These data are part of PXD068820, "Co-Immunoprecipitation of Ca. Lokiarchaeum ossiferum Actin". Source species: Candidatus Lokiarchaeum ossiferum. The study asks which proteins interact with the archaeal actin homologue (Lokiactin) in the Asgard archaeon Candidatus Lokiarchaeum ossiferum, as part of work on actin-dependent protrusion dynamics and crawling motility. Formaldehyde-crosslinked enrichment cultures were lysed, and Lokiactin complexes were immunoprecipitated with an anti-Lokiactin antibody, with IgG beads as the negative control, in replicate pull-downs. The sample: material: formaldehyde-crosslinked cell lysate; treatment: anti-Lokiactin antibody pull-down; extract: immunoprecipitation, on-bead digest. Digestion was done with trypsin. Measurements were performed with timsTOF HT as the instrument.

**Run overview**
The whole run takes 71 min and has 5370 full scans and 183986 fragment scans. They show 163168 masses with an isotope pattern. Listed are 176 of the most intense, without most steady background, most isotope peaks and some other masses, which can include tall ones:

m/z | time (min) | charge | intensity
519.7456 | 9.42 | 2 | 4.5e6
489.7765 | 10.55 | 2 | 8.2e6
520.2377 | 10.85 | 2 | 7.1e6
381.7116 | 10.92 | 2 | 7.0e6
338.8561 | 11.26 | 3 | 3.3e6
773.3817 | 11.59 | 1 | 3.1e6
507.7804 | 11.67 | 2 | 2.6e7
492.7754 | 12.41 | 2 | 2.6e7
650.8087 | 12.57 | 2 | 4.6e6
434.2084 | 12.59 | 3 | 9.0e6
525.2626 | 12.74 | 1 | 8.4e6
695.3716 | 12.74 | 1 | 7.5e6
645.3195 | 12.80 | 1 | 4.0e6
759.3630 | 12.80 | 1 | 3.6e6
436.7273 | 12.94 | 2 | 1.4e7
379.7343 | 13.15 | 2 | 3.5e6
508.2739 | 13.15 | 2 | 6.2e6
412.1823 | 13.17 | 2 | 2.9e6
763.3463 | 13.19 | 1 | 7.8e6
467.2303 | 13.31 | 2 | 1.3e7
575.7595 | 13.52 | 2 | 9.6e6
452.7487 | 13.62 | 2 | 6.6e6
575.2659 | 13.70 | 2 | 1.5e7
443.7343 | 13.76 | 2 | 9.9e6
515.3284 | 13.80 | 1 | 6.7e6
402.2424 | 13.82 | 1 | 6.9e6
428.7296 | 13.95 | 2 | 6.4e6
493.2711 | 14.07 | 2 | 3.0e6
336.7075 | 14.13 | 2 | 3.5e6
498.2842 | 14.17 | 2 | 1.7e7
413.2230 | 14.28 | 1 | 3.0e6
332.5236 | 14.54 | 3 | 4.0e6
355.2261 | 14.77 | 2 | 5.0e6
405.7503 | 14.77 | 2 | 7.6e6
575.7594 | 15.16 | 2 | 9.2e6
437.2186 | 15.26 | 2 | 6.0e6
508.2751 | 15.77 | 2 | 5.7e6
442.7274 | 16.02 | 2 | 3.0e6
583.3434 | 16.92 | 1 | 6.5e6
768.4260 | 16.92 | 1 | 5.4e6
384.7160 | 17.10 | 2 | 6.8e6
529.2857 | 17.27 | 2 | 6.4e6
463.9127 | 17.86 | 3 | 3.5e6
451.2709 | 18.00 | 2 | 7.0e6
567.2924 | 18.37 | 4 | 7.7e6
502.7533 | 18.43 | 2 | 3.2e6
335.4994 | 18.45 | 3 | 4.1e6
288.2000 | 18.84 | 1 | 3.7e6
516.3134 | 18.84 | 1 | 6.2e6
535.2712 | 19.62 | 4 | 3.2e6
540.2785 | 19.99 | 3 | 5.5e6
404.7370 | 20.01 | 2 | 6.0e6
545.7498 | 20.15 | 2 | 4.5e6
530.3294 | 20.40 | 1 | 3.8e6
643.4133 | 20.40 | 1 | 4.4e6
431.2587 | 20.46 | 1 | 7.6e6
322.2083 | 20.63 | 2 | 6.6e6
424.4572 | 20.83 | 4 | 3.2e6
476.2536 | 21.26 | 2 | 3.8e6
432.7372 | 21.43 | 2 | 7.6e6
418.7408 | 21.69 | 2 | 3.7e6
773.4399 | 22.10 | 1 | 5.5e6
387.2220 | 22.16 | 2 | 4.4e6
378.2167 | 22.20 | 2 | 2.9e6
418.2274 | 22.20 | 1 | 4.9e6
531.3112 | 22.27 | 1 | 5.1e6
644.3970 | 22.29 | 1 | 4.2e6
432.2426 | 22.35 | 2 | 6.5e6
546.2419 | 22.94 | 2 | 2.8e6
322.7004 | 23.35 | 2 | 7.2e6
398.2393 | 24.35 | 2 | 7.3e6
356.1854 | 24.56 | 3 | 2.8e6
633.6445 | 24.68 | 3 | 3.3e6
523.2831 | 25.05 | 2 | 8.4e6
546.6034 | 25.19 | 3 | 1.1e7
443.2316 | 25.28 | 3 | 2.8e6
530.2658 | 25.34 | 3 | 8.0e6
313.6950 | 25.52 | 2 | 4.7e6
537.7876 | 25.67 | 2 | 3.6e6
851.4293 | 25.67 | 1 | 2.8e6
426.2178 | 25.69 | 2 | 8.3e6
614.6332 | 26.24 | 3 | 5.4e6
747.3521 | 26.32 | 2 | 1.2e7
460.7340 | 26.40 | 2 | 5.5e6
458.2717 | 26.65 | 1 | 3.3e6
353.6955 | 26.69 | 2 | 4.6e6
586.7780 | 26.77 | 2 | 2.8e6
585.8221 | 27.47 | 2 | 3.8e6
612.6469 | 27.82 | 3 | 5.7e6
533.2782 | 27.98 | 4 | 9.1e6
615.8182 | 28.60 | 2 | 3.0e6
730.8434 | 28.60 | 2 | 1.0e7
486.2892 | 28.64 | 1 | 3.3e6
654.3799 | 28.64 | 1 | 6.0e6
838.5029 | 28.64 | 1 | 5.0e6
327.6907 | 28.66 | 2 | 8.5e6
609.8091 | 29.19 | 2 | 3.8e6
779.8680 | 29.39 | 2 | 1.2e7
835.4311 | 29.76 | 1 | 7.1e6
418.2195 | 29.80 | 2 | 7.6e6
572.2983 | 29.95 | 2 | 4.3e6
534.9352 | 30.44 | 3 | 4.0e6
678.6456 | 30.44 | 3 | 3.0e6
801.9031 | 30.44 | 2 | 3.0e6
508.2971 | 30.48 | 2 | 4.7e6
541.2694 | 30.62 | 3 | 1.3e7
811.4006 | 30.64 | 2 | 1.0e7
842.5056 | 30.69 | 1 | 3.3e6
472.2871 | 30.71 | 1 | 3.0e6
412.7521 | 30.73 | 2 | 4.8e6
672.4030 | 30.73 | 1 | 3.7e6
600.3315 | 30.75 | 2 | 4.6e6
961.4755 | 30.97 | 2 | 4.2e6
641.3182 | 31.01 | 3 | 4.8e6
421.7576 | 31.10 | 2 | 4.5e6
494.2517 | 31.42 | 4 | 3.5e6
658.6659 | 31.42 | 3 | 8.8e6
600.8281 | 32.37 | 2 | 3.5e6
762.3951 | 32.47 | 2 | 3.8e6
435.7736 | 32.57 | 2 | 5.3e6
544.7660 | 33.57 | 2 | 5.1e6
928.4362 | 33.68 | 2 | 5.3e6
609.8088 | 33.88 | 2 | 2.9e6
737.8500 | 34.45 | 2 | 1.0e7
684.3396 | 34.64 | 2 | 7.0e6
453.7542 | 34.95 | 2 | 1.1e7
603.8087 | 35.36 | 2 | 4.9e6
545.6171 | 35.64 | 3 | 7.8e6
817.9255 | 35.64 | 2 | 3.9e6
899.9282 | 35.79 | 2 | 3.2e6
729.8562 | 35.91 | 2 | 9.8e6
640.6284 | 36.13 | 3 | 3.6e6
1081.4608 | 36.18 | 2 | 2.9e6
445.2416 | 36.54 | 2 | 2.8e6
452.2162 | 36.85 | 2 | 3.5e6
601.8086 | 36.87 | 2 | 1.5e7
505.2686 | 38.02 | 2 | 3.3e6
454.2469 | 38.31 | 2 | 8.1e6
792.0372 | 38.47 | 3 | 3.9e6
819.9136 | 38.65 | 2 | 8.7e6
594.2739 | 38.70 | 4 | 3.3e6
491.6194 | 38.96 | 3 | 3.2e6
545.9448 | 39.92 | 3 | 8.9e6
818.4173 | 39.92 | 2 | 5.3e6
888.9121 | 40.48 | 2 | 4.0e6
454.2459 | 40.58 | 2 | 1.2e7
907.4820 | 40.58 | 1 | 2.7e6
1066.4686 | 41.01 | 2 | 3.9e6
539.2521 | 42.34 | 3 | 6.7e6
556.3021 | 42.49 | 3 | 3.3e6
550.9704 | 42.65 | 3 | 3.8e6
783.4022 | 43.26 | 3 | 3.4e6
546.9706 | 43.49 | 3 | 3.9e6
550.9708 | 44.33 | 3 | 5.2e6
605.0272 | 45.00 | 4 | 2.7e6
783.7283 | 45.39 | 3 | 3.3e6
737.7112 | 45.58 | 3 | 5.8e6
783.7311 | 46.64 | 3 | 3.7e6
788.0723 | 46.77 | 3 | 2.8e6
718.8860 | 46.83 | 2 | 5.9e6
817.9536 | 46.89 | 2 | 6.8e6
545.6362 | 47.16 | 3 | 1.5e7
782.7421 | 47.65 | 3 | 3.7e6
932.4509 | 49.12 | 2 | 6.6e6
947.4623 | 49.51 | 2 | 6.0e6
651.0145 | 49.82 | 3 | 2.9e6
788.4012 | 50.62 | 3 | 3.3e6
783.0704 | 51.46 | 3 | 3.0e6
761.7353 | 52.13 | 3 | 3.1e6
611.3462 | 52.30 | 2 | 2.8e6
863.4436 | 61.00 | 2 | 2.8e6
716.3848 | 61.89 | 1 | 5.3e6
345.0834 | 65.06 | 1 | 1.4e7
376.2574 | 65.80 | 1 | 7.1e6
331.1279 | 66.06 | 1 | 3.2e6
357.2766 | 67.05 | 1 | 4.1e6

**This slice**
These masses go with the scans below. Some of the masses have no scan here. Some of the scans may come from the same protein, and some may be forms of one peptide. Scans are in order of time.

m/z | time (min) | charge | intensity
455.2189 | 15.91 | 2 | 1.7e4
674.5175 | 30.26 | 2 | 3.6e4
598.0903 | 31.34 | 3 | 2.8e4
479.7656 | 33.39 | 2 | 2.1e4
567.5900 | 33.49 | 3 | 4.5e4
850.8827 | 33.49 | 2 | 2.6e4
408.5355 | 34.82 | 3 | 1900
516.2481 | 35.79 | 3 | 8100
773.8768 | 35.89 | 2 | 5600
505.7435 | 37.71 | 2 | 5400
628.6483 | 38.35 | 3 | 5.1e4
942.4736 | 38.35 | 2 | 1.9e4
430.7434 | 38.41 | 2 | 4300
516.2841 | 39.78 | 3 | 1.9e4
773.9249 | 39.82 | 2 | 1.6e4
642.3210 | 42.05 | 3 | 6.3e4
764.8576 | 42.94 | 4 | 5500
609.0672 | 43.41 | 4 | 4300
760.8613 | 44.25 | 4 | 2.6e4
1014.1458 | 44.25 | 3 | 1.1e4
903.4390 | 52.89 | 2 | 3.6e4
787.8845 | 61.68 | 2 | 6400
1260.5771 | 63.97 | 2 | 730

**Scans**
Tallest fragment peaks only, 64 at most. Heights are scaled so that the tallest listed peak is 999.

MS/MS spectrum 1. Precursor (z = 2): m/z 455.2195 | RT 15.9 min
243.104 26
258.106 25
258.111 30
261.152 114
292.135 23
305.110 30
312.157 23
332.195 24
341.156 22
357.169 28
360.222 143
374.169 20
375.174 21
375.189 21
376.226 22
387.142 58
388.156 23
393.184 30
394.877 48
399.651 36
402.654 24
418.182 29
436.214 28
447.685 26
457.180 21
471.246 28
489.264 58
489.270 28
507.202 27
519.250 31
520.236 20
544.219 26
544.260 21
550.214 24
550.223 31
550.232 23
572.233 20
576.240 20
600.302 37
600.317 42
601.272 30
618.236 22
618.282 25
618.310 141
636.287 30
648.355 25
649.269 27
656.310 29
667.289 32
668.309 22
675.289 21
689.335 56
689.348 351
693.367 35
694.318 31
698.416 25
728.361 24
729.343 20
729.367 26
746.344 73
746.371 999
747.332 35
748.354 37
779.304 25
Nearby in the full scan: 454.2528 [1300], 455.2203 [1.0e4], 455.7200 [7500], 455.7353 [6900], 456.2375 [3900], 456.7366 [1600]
Peak assignments: internal-GAE = 258.106; y2 = 261.152; y3 = 360.222; y4 = 489.264; b5 = 550.214; y5-H2O = 600.302; y5-NH3 = 601.272; y5 = 618.310; y6 = 689.348; y7-H2O = 728.361; y7-NH3 = 729.343; y7 = 746.371
Top candidate: YGAEEVNK, probability 0.99
From: Acetate--CoA ligase (NEF87_005086, A0ABY6HZQ2)

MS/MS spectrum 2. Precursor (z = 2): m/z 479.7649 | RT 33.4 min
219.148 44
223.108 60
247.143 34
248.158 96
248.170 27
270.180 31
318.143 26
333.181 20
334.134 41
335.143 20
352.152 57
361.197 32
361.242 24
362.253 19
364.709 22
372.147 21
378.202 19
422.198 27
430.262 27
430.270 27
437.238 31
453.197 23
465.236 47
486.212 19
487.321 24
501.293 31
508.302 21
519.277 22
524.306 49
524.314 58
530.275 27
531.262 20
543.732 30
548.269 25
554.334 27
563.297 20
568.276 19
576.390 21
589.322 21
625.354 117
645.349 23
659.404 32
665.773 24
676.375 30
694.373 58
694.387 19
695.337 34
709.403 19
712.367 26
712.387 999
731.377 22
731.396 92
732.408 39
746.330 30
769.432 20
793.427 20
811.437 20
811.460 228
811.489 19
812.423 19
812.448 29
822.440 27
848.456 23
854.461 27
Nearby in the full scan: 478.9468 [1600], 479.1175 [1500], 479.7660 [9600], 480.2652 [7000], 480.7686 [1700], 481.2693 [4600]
Peak assignments: a2 = 219.148; b2 = 247.143; y2 = 248.158; internal-STY = 352.152; y3 = 361.242; internal-TYL = 378.202; internal-STYL = 465.236; y4 = 524.306; y5 = 625.354; y6-H2O = 694.373; y6 = 712.387; y7 = 811.460; b7 = 812.423
Top candidate: FVSTYLTK, probability 0.99
From: Acetate--CoA ligase (NEF87_005086, A0ABY6HZQ2)

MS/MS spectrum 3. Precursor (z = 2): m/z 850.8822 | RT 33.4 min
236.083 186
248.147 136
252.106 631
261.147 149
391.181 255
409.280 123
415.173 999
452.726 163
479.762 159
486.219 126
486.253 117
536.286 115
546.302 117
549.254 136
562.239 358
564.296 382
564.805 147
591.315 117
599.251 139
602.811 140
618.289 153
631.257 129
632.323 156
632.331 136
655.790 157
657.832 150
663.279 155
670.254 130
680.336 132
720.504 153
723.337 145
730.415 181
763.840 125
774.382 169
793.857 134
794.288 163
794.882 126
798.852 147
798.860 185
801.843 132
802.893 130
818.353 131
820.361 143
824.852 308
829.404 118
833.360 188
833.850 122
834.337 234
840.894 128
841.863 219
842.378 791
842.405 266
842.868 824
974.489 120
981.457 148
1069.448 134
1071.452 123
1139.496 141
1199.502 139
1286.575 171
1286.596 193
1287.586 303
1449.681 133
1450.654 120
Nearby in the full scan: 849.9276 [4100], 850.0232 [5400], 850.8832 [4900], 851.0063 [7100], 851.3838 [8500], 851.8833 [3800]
Peak assignments: b2 = 252.106; y3 = 391.181; b3 = 415.173; internal-QIDE = 486.219; y4-H2O = 486.253; b4 = 562.239; b10^2+ = 599.251; y5 = 632.323; b11^2+ = 655.790; b5 = 663.279; y13^2+ = 793.857; precursor-H2O^2+ = 841.863; precursor-NH3^2+ = 842.378; y8 = 981.457; b9 = 1069.448; y11 = 1286.596; y12 = 1449.681
Top candidate: NHYFTGDYAQIDEK, probability 0.99
From: Acetate--CoA ligase (NEF87_005086, A0ABY6HZQ2)

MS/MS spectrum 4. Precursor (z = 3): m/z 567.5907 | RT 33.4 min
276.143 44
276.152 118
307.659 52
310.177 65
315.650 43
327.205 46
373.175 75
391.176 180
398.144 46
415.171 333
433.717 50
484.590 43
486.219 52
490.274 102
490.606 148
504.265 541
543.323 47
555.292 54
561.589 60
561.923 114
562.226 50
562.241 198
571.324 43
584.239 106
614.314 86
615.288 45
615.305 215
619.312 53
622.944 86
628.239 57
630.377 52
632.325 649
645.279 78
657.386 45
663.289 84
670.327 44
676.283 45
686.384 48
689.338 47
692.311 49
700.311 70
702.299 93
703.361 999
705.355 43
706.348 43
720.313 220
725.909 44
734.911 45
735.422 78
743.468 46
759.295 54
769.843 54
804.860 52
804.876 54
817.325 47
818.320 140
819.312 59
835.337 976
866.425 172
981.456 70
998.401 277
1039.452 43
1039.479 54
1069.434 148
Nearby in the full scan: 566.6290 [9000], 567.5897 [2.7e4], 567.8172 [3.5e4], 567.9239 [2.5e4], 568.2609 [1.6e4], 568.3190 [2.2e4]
The same neutral mass as scan 3, in a different charge state and at about the same time. Shared peaks include that scan's b3, b4, b5, b9, y5 and y8.
Peak assignments: y2 = 276.152; y5-H2O^2+ = 307.659; y3-H2O = 373.175; b3-NH3 = 398.144; b3 = 415.171; y7^2+ = 433.717; internal-QIDE = 486.219; y4 = 504.265; precursor-H2O^3+ = 561.589; precursor-H2O^3+ isotope = 561.923; b4 = 562.241; y5-H2O = 614.314; y5-NH3 = 615.305; y5 = 632.325; b5-H2O = 645.279; b5 = 663.289; a6 = 692.311; b6-H2O = 702.299; y6 = 703.361; b6 = 720.313; b7-H2O = 817.325; b7 = 835.337; y7 = 866.425; y8 = 981.456; b8 = 998.401; b9 = 1069.434
Top candidate: NHYFTGDYAQIDEK, probability 0.99
From: Acetate--CoA ligase (NEF87_005086, A0ABY6HZQ2)

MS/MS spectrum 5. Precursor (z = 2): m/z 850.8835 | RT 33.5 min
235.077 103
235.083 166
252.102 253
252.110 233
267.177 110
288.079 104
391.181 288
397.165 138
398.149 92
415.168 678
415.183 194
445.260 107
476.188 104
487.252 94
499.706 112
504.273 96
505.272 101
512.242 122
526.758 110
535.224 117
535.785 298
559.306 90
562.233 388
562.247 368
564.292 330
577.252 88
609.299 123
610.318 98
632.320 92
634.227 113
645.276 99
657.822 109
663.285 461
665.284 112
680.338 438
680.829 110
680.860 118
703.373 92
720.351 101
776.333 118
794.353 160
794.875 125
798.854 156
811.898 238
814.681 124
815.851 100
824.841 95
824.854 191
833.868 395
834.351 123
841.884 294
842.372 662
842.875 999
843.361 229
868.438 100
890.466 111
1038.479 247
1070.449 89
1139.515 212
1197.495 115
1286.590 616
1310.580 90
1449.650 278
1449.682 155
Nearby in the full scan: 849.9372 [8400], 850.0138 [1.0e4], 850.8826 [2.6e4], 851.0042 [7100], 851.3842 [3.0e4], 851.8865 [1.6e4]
Same neutral mass as scan 4, at another charge and at about the same time. Recurring here: that scan's b3, b4, b5, y4, y5 and y6.
Peak assignments: b2-NH3 = 235.083; b2 = 252.110; y3 = 391.181; b3-H2O = 397.165; b3-NH3 = 398.149; b3 = 415.168; b8^2+ = 499.706; y4 = 504.273; b9^2+ = 535.224; b4 = 562.247; y5 = 632.320; b5-H2O = 645.276; b5 = 663.285; y6 = 703.373; precursor-H2O^2+ = 841.884; precursor-NH3^2+ = 842.372; precursor-NH3^2+ isotope = 842.875; y9 = 1038.479; y10 = 1139.515; b10 = 1197.495; y11 = 1286.590; b11 = 1310.580; y12 = 1449.650
Top candidate: NHYFTGDYAQIDEK, probability 0.99
From: Acetate--CoA ligase (NEF87_005086, A0ABY6HZQ2)

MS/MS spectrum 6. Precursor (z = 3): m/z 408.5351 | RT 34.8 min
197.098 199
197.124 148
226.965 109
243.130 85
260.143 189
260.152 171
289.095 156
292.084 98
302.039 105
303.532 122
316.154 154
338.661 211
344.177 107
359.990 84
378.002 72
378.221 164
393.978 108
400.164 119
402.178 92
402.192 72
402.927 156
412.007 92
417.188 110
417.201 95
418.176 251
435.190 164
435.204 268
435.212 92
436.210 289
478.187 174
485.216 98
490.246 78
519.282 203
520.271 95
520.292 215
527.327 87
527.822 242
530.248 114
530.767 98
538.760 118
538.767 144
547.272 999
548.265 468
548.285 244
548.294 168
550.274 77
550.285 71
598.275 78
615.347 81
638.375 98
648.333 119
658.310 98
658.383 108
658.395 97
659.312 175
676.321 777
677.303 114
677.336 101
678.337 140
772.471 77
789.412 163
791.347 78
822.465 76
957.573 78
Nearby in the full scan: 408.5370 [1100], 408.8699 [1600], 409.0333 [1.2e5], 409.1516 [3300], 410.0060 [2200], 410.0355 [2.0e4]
Peak assignments: b5^2+ = 338.661; b3-NH3 = 344.177; y3-NH3 = 418.176; y3 = 435.204; a4 = 519.282; b4-NH3 = 530.248; b4 = 547.272; y4 = 548.285; b5-H2O = 658.310; y5-H2O = 659.312; b5 = 676.321; y5 = 677.336; b6 = 789.412
Top candidate: GRFWEIC(cam)QK, probability 0.85
From: Acetate--CoA ligase (NEF87_005086, A0ABY6HZQ2)

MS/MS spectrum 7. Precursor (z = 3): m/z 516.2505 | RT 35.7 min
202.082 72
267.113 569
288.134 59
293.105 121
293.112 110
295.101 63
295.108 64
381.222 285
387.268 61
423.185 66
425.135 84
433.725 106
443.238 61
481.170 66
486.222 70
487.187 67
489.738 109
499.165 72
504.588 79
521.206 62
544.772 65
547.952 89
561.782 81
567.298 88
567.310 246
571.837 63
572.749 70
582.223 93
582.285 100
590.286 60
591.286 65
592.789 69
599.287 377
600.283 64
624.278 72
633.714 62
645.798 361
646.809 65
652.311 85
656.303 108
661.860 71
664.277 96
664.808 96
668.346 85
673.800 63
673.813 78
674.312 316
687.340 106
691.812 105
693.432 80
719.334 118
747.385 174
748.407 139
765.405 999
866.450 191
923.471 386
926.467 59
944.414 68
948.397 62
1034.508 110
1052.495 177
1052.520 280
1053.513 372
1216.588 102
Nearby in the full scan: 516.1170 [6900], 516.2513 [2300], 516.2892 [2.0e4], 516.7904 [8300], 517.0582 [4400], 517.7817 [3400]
Peak assignments: y3 = 381.222; y7^2+ = 433.725; y4 = 567.298; y10-H2O^2+ = 599.287; b5 = 624.278; y11-H2O^2+ = 664.808; y5 = 668.346; y11^2+ = 673.813; b12-H2O^2+ = 691.812; y6-H2O = 747.385; y6 = 765.405; y7 = 866.450; y8 = 923.471; y9-H2O = 1034.508; y9 = 1052.520
Top candidate: TVMYEGTPTWPHK, probability 0.99
From: Acetate--CoA ligase (NEF87_005086, A0ABY6HZQ2)

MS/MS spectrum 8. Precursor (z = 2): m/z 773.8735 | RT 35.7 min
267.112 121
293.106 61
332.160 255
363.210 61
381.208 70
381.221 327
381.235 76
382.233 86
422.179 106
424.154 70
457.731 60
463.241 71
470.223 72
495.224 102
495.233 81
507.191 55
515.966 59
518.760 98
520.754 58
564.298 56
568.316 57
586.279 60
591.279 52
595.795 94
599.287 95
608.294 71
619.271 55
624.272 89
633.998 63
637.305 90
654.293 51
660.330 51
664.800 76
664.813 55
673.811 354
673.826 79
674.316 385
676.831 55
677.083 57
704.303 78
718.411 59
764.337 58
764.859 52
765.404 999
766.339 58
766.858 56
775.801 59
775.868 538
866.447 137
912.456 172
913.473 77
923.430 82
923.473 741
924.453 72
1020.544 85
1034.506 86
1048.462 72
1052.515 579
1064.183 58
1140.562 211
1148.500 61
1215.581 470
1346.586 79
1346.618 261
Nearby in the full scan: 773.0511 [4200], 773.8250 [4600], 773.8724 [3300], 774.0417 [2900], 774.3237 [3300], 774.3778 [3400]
Same neutral mass as scan 7, in a different charge state and at about the same time. Shared peaks include that scan's b5, y3, y6, y7, y8, y9 and y11^2+.
Peak assignments: b3 = 332.160; y3 = 381.221; internal-MYE = 424.154; b4 = 495.224; y10-H2O^2+ = 599.287; y10^2+ = 608.294; b5 = 624.272; y11-H2O^2+ = 664.813; y11^2+ = 673.811; y11^2+ isotope = 674.316; b7-H2O = 764.337; precursor-H2O^2+ = 764.859; y6 = 765.404; y7 = 866.447; y8 = 923.473; y9-H2O = 1034.506; y9 = 1052.515; b10-H2O = 1148.500; y10 = 1215.581; y11 = 1346.618
Top candidate: TVMYEGTPTWPHK, probability 0.99
From: Acetate--CoA ligase (NEF87_005086, A0ABY6HZQ2)

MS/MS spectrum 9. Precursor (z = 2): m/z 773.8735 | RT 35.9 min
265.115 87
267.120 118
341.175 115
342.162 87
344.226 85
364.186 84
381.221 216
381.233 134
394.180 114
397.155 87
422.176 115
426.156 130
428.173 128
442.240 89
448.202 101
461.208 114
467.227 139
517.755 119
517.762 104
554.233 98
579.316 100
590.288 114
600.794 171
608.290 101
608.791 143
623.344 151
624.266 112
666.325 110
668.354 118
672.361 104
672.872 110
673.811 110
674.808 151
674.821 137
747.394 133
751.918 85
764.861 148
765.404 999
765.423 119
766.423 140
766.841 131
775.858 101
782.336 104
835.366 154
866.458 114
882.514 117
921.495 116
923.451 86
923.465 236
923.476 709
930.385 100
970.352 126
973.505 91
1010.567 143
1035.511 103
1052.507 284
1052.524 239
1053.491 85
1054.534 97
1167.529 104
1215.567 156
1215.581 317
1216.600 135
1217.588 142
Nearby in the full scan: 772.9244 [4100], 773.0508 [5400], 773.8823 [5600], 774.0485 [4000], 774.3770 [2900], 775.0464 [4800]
The same precursor as scan 8 and at about the same time. Shared peaks include scan 8's y3, y6, y7, y8, y9, y10, y10^2+ and y11^2+.
Peak assignments: y3 = 381.221; internal-VMY = 394.180; y9-H2O^2+ = 517.755; y10^2+ = 608.290; y10^2+ isotope = 608.791; b5 = 624.266; y5 = 668.354; y11^2+ = 673.811; y6-H2O = 747.394; precursor-H2O^2+ = 764.861; y6 = 765.404; b7 = 782.336; y7 = 866.458; y8 = 923.476; y9 = 1052.524; y10 = 1215.581
Top candidate: TVMYEGTPTWPHK, probability 0.99
From: Acetate--CoA ligase (NEF87_005086, A0ABY6HZQ2)

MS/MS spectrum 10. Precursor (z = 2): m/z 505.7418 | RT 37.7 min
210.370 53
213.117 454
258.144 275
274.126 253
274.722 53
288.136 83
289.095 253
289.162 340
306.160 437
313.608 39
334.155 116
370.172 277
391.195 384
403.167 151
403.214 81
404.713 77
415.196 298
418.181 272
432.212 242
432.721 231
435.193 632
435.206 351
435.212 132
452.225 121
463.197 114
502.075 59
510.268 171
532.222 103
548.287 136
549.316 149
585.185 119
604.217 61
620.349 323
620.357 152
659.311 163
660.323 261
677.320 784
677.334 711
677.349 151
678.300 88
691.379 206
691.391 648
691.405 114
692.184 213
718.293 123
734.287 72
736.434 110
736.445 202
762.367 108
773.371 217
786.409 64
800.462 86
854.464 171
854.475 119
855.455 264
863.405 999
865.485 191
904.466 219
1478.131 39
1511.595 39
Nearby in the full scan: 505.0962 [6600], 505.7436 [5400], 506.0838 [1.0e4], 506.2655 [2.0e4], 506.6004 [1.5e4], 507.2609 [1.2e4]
Peak assignments: y2-NH3 = 258.144; a2 = 306.160; b2 = 334.155; internal-EIC(cam) = 403.167; y3-NH3 = 418.181; y6^2+ = 432.212; y3 = 435.206; b3 = 463.197; y4 = 548.287; y5-H2O = 659.311; y5 = 677.334; b5-H2O = 718.293; y6 = 863.405
Top candidate: FWEIC(cam)QK, probability 0.50
From: Acetate--CoA ligase (NEF87_005086, A0ABY6HZQ2), if the peptide is right

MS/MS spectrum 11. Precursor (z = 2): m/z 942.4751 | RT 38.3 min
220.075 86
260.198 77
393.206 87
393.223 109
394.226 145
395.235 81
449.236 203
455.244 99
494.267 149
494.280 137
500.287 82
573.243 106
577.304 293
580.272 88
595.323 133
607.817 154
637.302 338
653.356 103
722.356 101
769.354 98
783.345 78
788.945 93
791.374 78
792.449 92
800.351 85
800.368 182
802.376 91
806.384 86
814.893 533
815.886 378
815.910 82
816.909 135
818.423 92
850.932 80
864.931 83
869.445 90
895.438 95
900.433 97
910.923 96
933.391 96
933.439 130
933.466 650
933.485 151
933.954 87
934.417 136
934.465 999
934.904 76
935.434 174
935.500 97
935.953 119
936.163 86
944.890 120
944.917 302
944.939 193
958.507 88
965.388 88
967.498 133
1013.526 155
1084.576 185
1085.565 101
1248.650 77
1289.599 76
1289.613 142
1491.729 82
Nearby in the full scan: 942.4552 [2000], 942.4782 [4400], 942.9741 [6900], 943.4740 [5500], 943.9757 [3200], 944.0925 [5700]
Peak assignments: b4 = 393.223; y4 = 449.236; b5 = 494.267; b6-H2O = 577.304; y5 = 580.272; b6 = 595.323; y6 = 637.302; y7-NH3 = 783.345; y7 = 800.368; y15-NH3^2+ = 806.384; y15^2+ = 814.893; precursor-H2O^2+ = 933.466; precursor-NH3^2+ = 933.954; b10-H2O = 967.498; b11 = 1084.576; y12 = 1289.613; y14 = 1491.729
Top candidate: GVVHTTGGYLVYGMSTNK, probability 0.90
From: Acetate--CoA ligase (NEF87_005086, A0ABY6HZQ2)

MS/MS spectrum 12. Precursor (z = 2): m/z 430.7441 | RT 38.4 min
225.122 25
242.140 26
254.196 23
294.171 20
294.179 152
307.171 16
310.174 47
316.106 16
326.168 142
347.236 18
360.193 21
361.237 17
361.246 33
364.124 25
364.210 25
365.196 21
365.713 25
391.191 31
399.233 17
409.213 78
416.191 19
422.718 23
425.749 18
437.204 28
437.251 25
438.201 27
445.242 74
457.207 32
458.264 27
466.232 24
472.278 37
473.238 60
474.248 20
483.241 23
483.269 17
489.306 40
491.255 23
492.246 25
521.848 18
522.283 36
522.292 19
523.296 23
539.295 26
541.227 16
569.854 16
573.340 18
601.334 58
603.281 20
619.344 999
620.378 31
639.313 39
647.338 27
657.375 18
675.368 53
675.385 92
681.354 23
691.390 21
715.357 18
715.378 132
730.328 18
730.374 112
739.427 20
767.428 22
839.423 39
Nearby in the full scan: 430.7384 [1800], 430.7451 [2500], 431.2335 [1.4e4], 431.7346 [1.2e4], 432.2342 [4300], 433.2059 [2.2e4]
Peak assignments: b2-NH3 = 225.122; y2 = 294.179; y5^2+ = 310.174; internal-PLD = 326.168; y6-H2O^2+ = 365.196; y3-H2O = 391.191; y3 = 409.213; internal-PLDF = 473.238; y4 = 522.292; y5-H2O = 601.334; y5 = 619.344; y6-NH3 = 730.374
Top candidate: LQPLDFK, probability 0.90
From: Antithrombin-III (SERPINC1, P41361, Bos taurus), a common contaminant

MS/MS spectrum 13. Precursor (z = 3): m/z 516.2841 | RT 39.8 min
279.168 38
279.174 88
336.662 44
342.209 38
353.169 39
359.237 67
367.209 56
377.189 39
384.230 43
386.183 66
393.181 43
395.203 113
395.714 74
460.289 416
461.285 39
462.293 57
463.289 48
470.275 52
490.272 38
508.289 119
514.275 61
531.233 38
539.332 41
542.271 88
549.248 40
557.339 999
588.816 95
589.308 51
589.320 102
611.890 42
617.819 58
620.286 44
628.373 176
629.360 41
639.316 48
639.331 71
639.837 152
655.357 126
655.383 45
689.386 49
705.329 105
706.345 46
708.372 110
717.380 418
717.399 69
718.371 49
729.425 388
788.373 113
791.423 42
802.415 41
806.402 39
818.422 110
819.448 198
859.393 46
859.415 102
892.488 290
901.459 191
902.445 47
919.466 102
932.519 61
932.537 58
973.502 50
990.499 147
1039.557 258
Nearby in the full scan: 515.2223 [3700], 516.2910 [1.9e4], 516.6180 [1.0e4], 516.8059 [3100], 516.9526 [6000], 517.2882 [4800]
Peak assignments: y5^2+ = 279.174; y3-NH3 = 342.209; y3 = 359.237; internal-THF = 386.183; internal-GVTH = 395.203; y4 = 460.289; b5-H2O = 490.272; b5 = 508.289; y5-H2O = 539.332; internal-THFY = 549.248; y5 = 557.339; y10^2+ = 588.816; y10^2+ isotope = 589.320; y6 = 628.373; y11^2+ = 639.331; b6 = 655.357; y13-H2O^2+ = 708.372; y13^2+ = 717.380; y7 = 729.425; b7 = 818.422; y8 = 892.488; b8-H2O = 901.459; b8 = 919.466; b9 = 990.499; y9 = 1039.557
Top candidate: LGVTHFYTAPTAIR, probability 0.99
From: Acetate--CoA ligase (NEF87_005086, A0ABY6HZQ2)

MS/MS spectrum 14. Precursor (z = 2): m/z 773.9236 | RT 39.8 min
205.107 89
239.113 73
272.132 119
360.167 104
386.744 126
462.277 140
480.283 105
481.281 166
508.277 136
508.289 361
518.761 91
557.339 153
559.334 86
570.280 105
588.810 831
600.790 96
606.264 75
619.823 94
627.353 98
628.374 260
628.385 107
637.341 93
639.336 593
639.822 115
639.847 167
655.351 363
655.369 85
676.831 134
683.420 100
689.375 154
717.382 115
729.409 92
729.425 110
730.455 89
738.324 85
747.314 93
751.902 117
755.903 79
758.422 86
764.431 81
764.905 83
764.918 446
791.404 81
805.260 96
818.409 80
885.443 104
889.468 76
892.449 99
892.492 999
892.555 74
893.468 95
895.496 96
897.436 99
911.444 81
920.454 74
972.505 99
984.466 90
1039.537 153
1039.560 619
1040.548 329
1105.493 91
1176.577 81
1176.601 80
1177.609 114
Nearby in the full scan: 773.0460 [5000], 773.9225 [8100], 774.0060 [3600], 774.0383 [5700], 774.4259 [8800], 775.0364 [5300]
The same neutral mass as scan 13, at another charge and at about the same time. The peaks in common include scan 13's y5, y6, y7, y8, y9, y10^2+, y11^2+ and y13^2+.
Peak assignments: internal-TH = 239.113; b5 = 508.289; y5 = 557.339; y10^2+ = 588.810; y6 = 628.374; b6-H2O = 637.341; y11^2+ = 639.336; b6 = 655.351; y13^2+ = 717.382; y7 = 729.425; precursor-H2O^2+ = 764.918; b7 = 818.409; y8 = 892.492; b9-H2O = 972.505; y9 = 1039.560; y10 = 1176.601; y10 isotope = 1177.609
Top candidate: LGVTHFYTAPTAIR, probability 0.99
From: Acetate--CoA ligase (NEF87_005086, A0ABY6HZQ2)

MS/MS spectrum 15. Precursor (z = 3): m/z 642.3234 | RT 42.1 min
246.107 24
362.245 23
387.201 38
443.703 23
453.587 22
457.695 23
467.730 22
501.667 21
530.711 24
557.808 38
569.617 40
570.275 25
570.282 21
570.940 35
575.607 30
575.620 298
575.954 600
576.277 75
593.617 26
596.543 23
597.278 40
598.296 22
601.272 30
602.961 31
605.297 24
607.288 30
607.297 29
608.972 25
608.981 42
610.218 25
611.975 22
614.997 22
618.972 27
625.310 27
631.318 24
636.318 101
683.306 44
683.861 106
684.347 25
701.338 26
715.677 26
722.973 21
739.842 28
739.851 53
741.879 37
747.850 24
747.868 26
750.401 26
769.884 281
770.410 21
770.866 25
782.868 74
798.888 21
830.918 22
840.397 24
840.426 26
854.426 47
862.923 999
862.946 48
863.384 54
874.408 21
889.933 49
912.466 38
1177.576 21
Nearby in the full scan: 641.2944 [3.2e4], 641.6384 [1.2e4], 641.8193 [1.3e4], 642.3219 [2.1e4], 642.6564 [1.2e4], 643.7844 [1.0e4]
Peak assignments: b3 = 387.201; y9^2+ = 557.808; y14^3+ = 575.620; y14^3+ isotope = 575.954; b10-H2O^2+ = 598.296; b10^2+ = 607.288; precursor-H2O^3+ = 636.318; y11^2+ = 683.861; b12^2+ = 701.338; y13^2+ = 769.884; b13^2+ = 782.868; y14-NH3^2+ = 854.426; y14^2+ = 862.923; b15^2+ = 889.933; y15^2+ = 912.466
Top candidate: TVWGDHDRFVSTYLTK, probability 0.99
From: Acetate--CoA ligase (NEF87_005086, A0ABY6HZQ2)

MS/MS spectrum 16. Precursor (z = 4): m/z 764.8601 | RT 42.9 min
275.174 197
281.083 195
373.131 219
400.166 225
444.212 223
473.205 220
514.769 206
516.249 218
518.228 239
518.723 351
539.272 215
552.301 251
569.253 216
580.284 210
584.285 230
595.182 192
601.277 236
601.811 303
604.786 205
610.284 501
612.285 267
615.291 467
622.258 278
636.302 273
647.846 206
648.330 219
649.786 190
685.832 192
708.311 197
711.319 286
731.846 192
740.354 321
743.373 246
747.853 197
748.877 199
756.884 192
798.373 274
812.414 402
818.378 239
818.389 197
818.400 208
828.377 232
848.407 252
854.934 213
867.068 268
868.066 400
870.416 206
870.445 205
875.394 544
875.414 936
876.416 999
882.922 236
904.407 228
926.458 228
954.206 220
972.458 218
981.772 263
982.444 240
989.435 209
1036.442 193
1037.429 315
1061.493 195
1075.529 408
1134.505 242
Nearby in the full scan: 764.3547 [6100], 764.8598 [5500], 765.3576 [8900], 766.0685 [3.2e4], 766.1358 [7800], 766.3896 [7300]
Peak assignments: y8^2+ = 518.228; b6-H2O = 539.272; y5 = 615.291; y12^2+ = 711.319; b17^2+ = 818.400; y24^3+ = 867.068; y7 = 875.414; y7 isotope = 876.416; b18^2+ = 882.922; b19^2+ = 926.458; y28^3+ = 981.772; y9 = 1134.505
Top candidate: LGSAEVEAAINSHDAVAESAVC(cam)PYPHSM(ox)K, probability 0.90
From: Acetate--CoA ligase (NEF87_005086, A0ABY6HZQ2)

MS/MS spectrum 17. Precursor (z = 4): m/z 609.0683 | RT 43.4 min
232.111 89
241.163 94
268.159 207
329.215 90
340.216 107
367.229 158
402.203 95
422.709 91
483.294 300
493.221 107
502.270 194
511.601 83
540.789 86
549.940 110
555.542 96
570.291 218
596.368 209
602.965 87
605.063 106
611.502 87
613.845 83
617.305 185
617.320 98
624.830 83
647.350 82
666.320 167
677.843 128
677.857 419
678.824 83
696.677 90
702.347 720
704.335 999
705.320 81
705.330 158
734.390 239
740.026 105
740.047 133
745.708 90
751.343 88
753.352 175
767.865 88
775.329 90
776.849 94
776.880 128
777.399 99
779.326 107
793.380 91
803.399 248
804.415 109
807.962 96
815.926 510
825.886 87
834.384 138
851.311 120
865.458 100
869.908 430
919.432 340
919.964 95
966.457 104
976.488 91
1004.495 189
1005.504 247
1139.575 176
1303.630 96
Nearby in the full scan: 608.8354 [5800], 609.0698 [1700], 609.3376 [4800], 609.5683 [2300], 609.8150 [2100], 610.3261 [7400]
Peak assignments: y7^2+ = 402.203; y4 = 502.270; y5 = 617.305; b13^2+ = 677.857; y6 = 704.335; b14^2+ = 734.390; y7 = 803.399; b15^2+ = 815.926; b16^2+ = 865.458; y8 = 966.457
Top candidate: SRLP(ox)GIVAEGRSDLYVSDAFHK, probability 0.30
From: Antithrombin-III (SERPINC1, P41361, Bos taurus), a common contaminant, if the peptide is right

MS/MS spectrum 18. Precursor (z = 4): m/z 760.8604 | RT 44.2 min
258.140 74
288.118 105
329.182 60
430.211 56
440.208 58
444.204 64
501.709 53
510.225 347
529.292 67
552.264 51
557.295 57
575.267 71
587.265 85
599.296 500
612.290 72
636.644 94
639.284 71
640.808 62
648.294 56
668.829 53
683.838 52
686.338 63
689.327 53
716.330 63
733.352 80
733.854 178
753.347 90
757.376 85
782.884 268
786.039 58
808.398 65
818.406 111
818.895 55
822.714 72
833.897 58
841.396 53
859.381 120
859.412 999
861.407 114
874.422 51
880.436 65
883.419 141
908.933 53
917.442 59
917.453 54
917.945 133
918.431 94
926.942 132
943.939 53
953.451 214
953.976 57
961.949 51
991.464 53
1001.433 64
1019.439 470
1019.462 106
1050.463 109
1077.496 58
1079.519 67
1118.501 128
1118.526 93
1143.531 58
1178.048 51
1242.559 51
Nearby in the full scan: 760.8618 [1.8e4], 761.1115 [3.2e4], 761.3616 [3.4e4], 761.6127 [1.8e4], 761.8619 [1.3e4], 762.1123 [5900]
Against scan 16, this peptide measures about 16.00 Da lighter. Recurring here: scan 16's b17^2+. Moved by the same mass, divided by the ion's charge: that scan's y5 to 599.296, y7 to 859.412, y8^2+ to 510.225, y9 to 1118.501.
Peak assignments: b3 = 258.140; internal-SAE = 288.118; b4 = 329.182; y7^2+ = 430.211; b5-H2O = 440.208; y8-NH3^2+ = 501.709; y8^2+ = 510.225; b6 = 557.295; y5 = 599.296; b7 = 686.338; b14-NH3^2+ = 689.327; b15^2+ = 733.352; b8 = 757.376; b16^2+ = 782.884; b17^2+ = 818.406; y7-H2O = 841.396; y7 = 859.412; b18-NH3^2+ = 874.422; b19-H2O^2+ = 917.442; b20-NH3^2+ = 953.451; b20^2+ = 961.949; y8-H2O = 1001.433; y8 = 1019.439; y19^2+ = 1050.463; y9 = 1118.501; y22^2+ = 1178.048; y23^2+ = 1242.559
Top candidate: LGSAEVEAAINSHDAVAESAVC(cam)PYPHSMK, probability 0.90
From: Acetate--CoA ligase (NEF87_005086, A0ABY6HZQ2)

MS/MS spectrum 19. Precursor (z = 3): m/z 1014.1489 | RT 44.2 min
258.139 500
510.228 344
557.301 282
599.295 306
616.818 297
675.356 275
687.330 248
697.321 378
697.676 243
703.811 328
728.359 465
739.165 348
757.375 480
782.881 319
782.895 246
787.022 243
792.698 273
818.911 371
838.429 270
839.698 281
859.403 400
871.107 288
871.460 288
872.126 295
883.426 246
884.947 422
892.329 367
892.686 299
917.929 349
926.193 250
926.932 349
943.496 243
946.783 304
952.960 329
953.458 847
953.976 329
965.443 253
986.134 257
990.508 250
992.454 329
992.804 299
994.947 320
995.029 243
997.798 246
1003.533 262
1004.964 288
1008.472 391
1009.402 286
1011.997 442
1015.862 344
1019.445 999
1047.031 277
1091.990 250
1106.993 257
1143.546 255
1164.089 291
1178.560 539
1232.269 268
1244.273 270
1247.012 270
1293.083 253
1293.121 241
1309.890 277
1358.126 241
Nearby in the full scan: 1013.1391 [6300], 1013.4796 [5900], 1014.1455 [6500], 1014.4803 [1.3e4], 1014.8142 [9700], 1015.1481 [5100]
Same neutral mass as scan 18, at another charge and at about the same time. Recurring here: that scan's b6, b8, b16^2+, y5, y7, y8 and y8^2+.
Peak assignments: y8^2+ = 510.228; b6 = 557.301; y5 = 599.295; b8 = 757.375; b16^2+ = 782.881; y7 = 859.403; b19-NH3^2+ = 917.929; b20-H2O^2+ = 952.960; b20-NH3^2+ = 953.458; precursor-NH3^3+ = 1008.472; y8 = 1019.445; y20^2+ = 1106.993
Top candidate: LGSAEVEAAINSHDAVAESAVC(cam)PYPHSMK, probability 0.90
From: Acetate--CoA ligase (NEF87_005086, A0ABY6HZQ2)

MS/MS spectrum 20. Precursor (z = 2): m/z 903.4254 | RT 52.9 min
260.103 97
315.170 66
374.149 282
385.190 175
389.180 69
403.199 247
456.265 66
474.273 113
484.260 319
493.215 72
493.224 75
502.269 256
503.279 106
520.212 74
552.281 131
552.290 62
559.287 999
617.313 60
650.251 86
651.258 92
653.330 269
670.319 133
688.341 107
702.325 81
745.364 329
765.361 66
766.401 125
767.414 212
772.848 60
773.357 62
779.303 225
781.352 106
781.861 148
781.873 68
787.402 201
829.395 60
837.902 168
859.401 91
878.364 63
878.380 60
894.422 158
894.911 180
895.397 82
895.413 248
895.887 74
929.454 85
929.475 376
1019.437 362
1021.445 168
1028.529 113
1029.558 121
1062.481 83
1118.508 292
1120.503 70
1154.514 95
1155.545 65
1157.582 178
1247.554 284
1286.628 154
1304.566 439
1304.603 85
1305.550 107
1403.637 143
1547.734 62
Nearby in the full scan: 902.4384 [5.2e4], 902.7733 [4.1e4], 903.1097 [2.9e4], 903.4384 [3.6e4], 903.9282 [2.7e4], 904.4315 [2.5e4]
Peak assignments: b4-H2O = 385.190; b4 = 403.199; a5 = 474.273; b5-H2O = 484.260; b5 = 502.269; b6 = 559.287; b7-H2O = 670.319; b7 = 688.341; y11^2+ = 702.325; y5 = 745.364; y13-NH3^2+ = 772.848; y13^2+ = 781.352; y13^2+ isotope = 781.861; b8 = 787.402; y14-NH3^2+ = 829.395; y14^2+ = 837.902; y6 = 859.401; precursor-H2O^2+ = 894.422; precursor-NH3^2+ = 894.911; precursor-NH3^2+ isotope = 895.413; y7 = 1019.437; y8 = 1118.508; b11 = 1247.554; y10 = 1304.566; y11 = 1403.637
Top candidate: MLGTVGEVC(cam)NWPEWK, probability 0.99
From: Acetate--CoA ligase (NEF87_005086, A0ABY6HZQ2)
Apparently also in the isolation window: MQNFEEVYLTDYVR [z=2] - b3 = 374.149; b6 = 779.303; b7 = 878.364; y7 = 929.475; b9 = 1154.514; y9 = 1157.582; y10 = 1286.628; y12 = 1547.734

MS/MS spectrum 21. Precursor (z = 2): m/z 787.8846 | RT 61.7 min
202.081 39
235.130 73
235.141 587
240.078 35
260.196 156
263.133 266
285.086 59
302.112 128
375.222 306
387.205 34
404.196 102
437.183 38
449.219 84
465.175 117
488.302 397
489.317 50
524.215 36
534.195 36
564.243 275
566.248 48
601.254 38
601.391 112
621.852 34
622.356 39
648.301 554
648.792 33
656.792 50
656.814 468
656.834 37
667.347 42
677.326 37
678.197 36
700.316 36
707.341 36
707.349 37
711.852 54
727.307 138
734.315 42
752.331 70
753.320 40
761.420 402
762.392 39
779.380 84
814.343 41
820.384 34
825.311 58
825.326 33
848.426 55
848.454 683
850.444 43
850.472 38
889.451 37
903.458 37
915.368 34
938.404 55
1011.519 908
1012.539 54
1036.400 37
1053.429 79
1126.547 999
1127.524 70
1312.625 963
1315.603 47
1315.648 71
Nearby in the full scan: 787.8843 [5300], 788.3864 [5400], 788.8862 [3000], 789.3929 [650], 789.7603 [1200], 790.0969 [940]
Peak assignments: a2 = 235.141; y2 = 260.196; internal-WD = 302.112; y3 = 375.222; internal-C(cam)LL = 387.205; b3 = 449.219; internal-WDY = 465.175; y4 = 488.302; internal-YSC(cam)L = 524.215; b4 = 564.243; y5 = 601.391; y10-NH3^2+ = 648.301; y10^2+ = 656.814; b5 = 727.307; y6 = 761.420; b6 = 814.343; y7 = 848.454; y8 = 1011.519; y9 = 1126.547; y10 = 1312.625
Top candidate: YVWDYSC(cam)LLDLK, probability 0.99
From: Acetate--CoA ligase (NEF87_005086, A0ABY6HZQ2)

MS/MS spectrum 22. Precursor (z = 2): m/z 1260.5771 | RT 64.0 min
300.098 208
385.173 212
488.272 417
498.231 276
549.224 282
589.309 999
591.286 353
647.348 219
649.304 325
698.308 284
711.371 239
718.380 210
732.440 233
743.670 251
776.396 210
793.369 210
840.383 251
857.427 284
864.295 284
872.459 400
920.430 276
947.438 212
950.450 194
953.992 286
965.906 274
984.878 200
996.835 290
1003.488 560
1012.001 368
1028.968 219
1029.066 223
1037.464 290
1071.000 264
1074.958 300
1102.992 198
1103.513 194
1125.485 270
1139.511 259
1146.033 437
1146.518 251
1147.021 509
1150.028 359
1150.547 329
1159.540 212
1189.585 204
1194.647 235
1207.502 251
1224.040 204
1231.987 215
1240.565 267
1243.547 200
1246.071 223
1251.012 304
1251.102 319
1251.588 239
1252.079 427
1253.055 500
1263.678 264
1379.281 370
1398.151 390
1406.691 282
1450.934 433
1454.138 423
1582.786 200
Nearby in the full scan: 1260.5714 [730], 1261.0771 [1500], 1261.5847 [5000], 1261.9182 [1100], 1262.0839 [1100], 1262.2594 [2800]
Peak assignments: y5 = 589.309; b8-NH3 = 840.383; b8 = 857.427; y7 = 872.459; y8 = 1003.488; y19^2+ = 1146.518; y19^2+ isotope = 1147.021; precursor-NH3^2+ = 1251.588; precursor-NH3^2+ isotope = 1252.079
Top candidate: INTPMTQAYFAYDMPWP(ox)GLMR isolated at M+1, probability 0.40; or INTPMTQAYFAYDMPWPGLM(ox)R isolated at M+1, probability 0.20
The site of the modification is ambiguous.
From: Acetate--CoA ligase (NEF87_005086, A0ABY6HZQ2), if the peptide is right

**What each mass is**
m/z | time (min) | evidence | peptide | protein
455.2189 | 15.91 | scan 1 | YGAEEVNK | Acetate--CoA ligase (A0ABY6HZQ2)
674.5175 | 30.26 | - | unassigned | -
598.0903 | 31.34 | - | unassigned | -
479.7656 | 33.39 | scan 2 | FVSTYLTK | Acetate--CoA ligase (A0ABY6HZQ2)
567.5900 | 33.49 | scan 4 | NHYFTGDYAQIDEK | Acetate--CoA ligase (A0ABY6HZQ2)
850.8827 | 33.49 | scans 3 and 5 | NHYFTGDYAQIDEK | Acetate--CoA ligase (A0ABY6HZQ2)
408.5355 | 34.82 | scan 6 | GRFWEIC(cam)QK | Acetate--CoA ligase (A0ABY6HZQ2)
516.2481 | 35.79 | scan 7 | TVMYEGTPTWPHK | Acetate--CoA ligase (A0ABY6HZQ2)
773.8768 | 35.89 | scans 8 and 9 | TVMYEGTPTWPHK | Acetate--CoA ligase (A0ABY6HZQ2)
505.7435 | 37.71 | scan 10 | FWEIC(cam)QK (only a guess) | Acetate--CoA ligase (A0ABY6HZQ2), if the peptide is right
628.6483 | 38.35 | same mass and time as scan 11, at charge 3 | GVVHTTGGYLVYGMSTNK | Acetate--CoA ligase (A0ABY6HZQ2)
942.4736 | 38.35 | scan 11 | GVVHTTGGYLVYGMSTNK | Acetate--CoA ligase (A0ABY6HZQ2)
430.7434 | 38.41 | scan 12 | LQPLDFK | SERPINC1 of Bos taurus, a contaminant
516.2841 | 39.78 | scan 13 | LGVTHFYTAPTAIR | Acetate--CoA ligase (A0ABY6HZQ2)
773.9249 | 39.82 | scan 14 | LGVTHFYTAPTAIR | Acetate--CoA ligase (A0ABY6HZQ2)
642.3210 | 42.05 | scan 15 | TVWGDHDRFVSTYLTK | Acetate--CoA ligase (A0ABY6HZQ2)
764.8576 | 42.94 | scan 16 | LGSAEVEAAINSHDAVAESAVC(cam)PYPHSM(ox)K | Acetate--CoA ligase (A0ABY6HZQ2)
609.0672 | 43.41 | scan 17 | SRLP(ox)GIVAEGRSDLYVSDAFHK (only a guess) | SERPINC1 of Bos taurus, a contaminant, if the peptide is right
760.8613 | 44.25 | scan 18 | LGSAEVEAAINSHDAVAESAVC(cam)PYPHSMK | Acetate--CoA ligase (A0ABY6HZQ2)
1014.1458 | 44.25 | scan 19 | LGSAEVEAAINSHDAVAESAVC(cam)PYPHSMK | Acetate--CoA ligase (A0ABY6HZQ2)
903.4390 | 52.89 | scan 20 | MLGTVGEVC(cam)NWPEWK | Acetate--CoA ligase (A0ABY6HZQ2)
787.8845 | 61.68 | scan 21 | YVWDYSC(cam)LLDLK | Acetate--CoA ligase (A0ABY6HZQ2)
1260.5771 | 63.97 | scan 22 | INTPMTQAYFAYDMPWP(ox)GLMR isolated at M+1 (only a guess) | Acetate--CoA ligase (A0ABY6HZQ2), if the peptide is right

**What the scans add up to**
- Scans 1, 2, 3, 4, 5, 6, 7, 8, 9, 11, 13, 14, 15, 16, 18, 19, 20 and 21: 11 peptides of Acetate--CoA ligase (NEF87_005086, A0ABY6HZQ2). These scans cover residues 275-304, 340-375, 380-387, 395-409, 497-512, 515-528 and 548-576 of its 672 residues. Scans 10 and 22 may belong here too.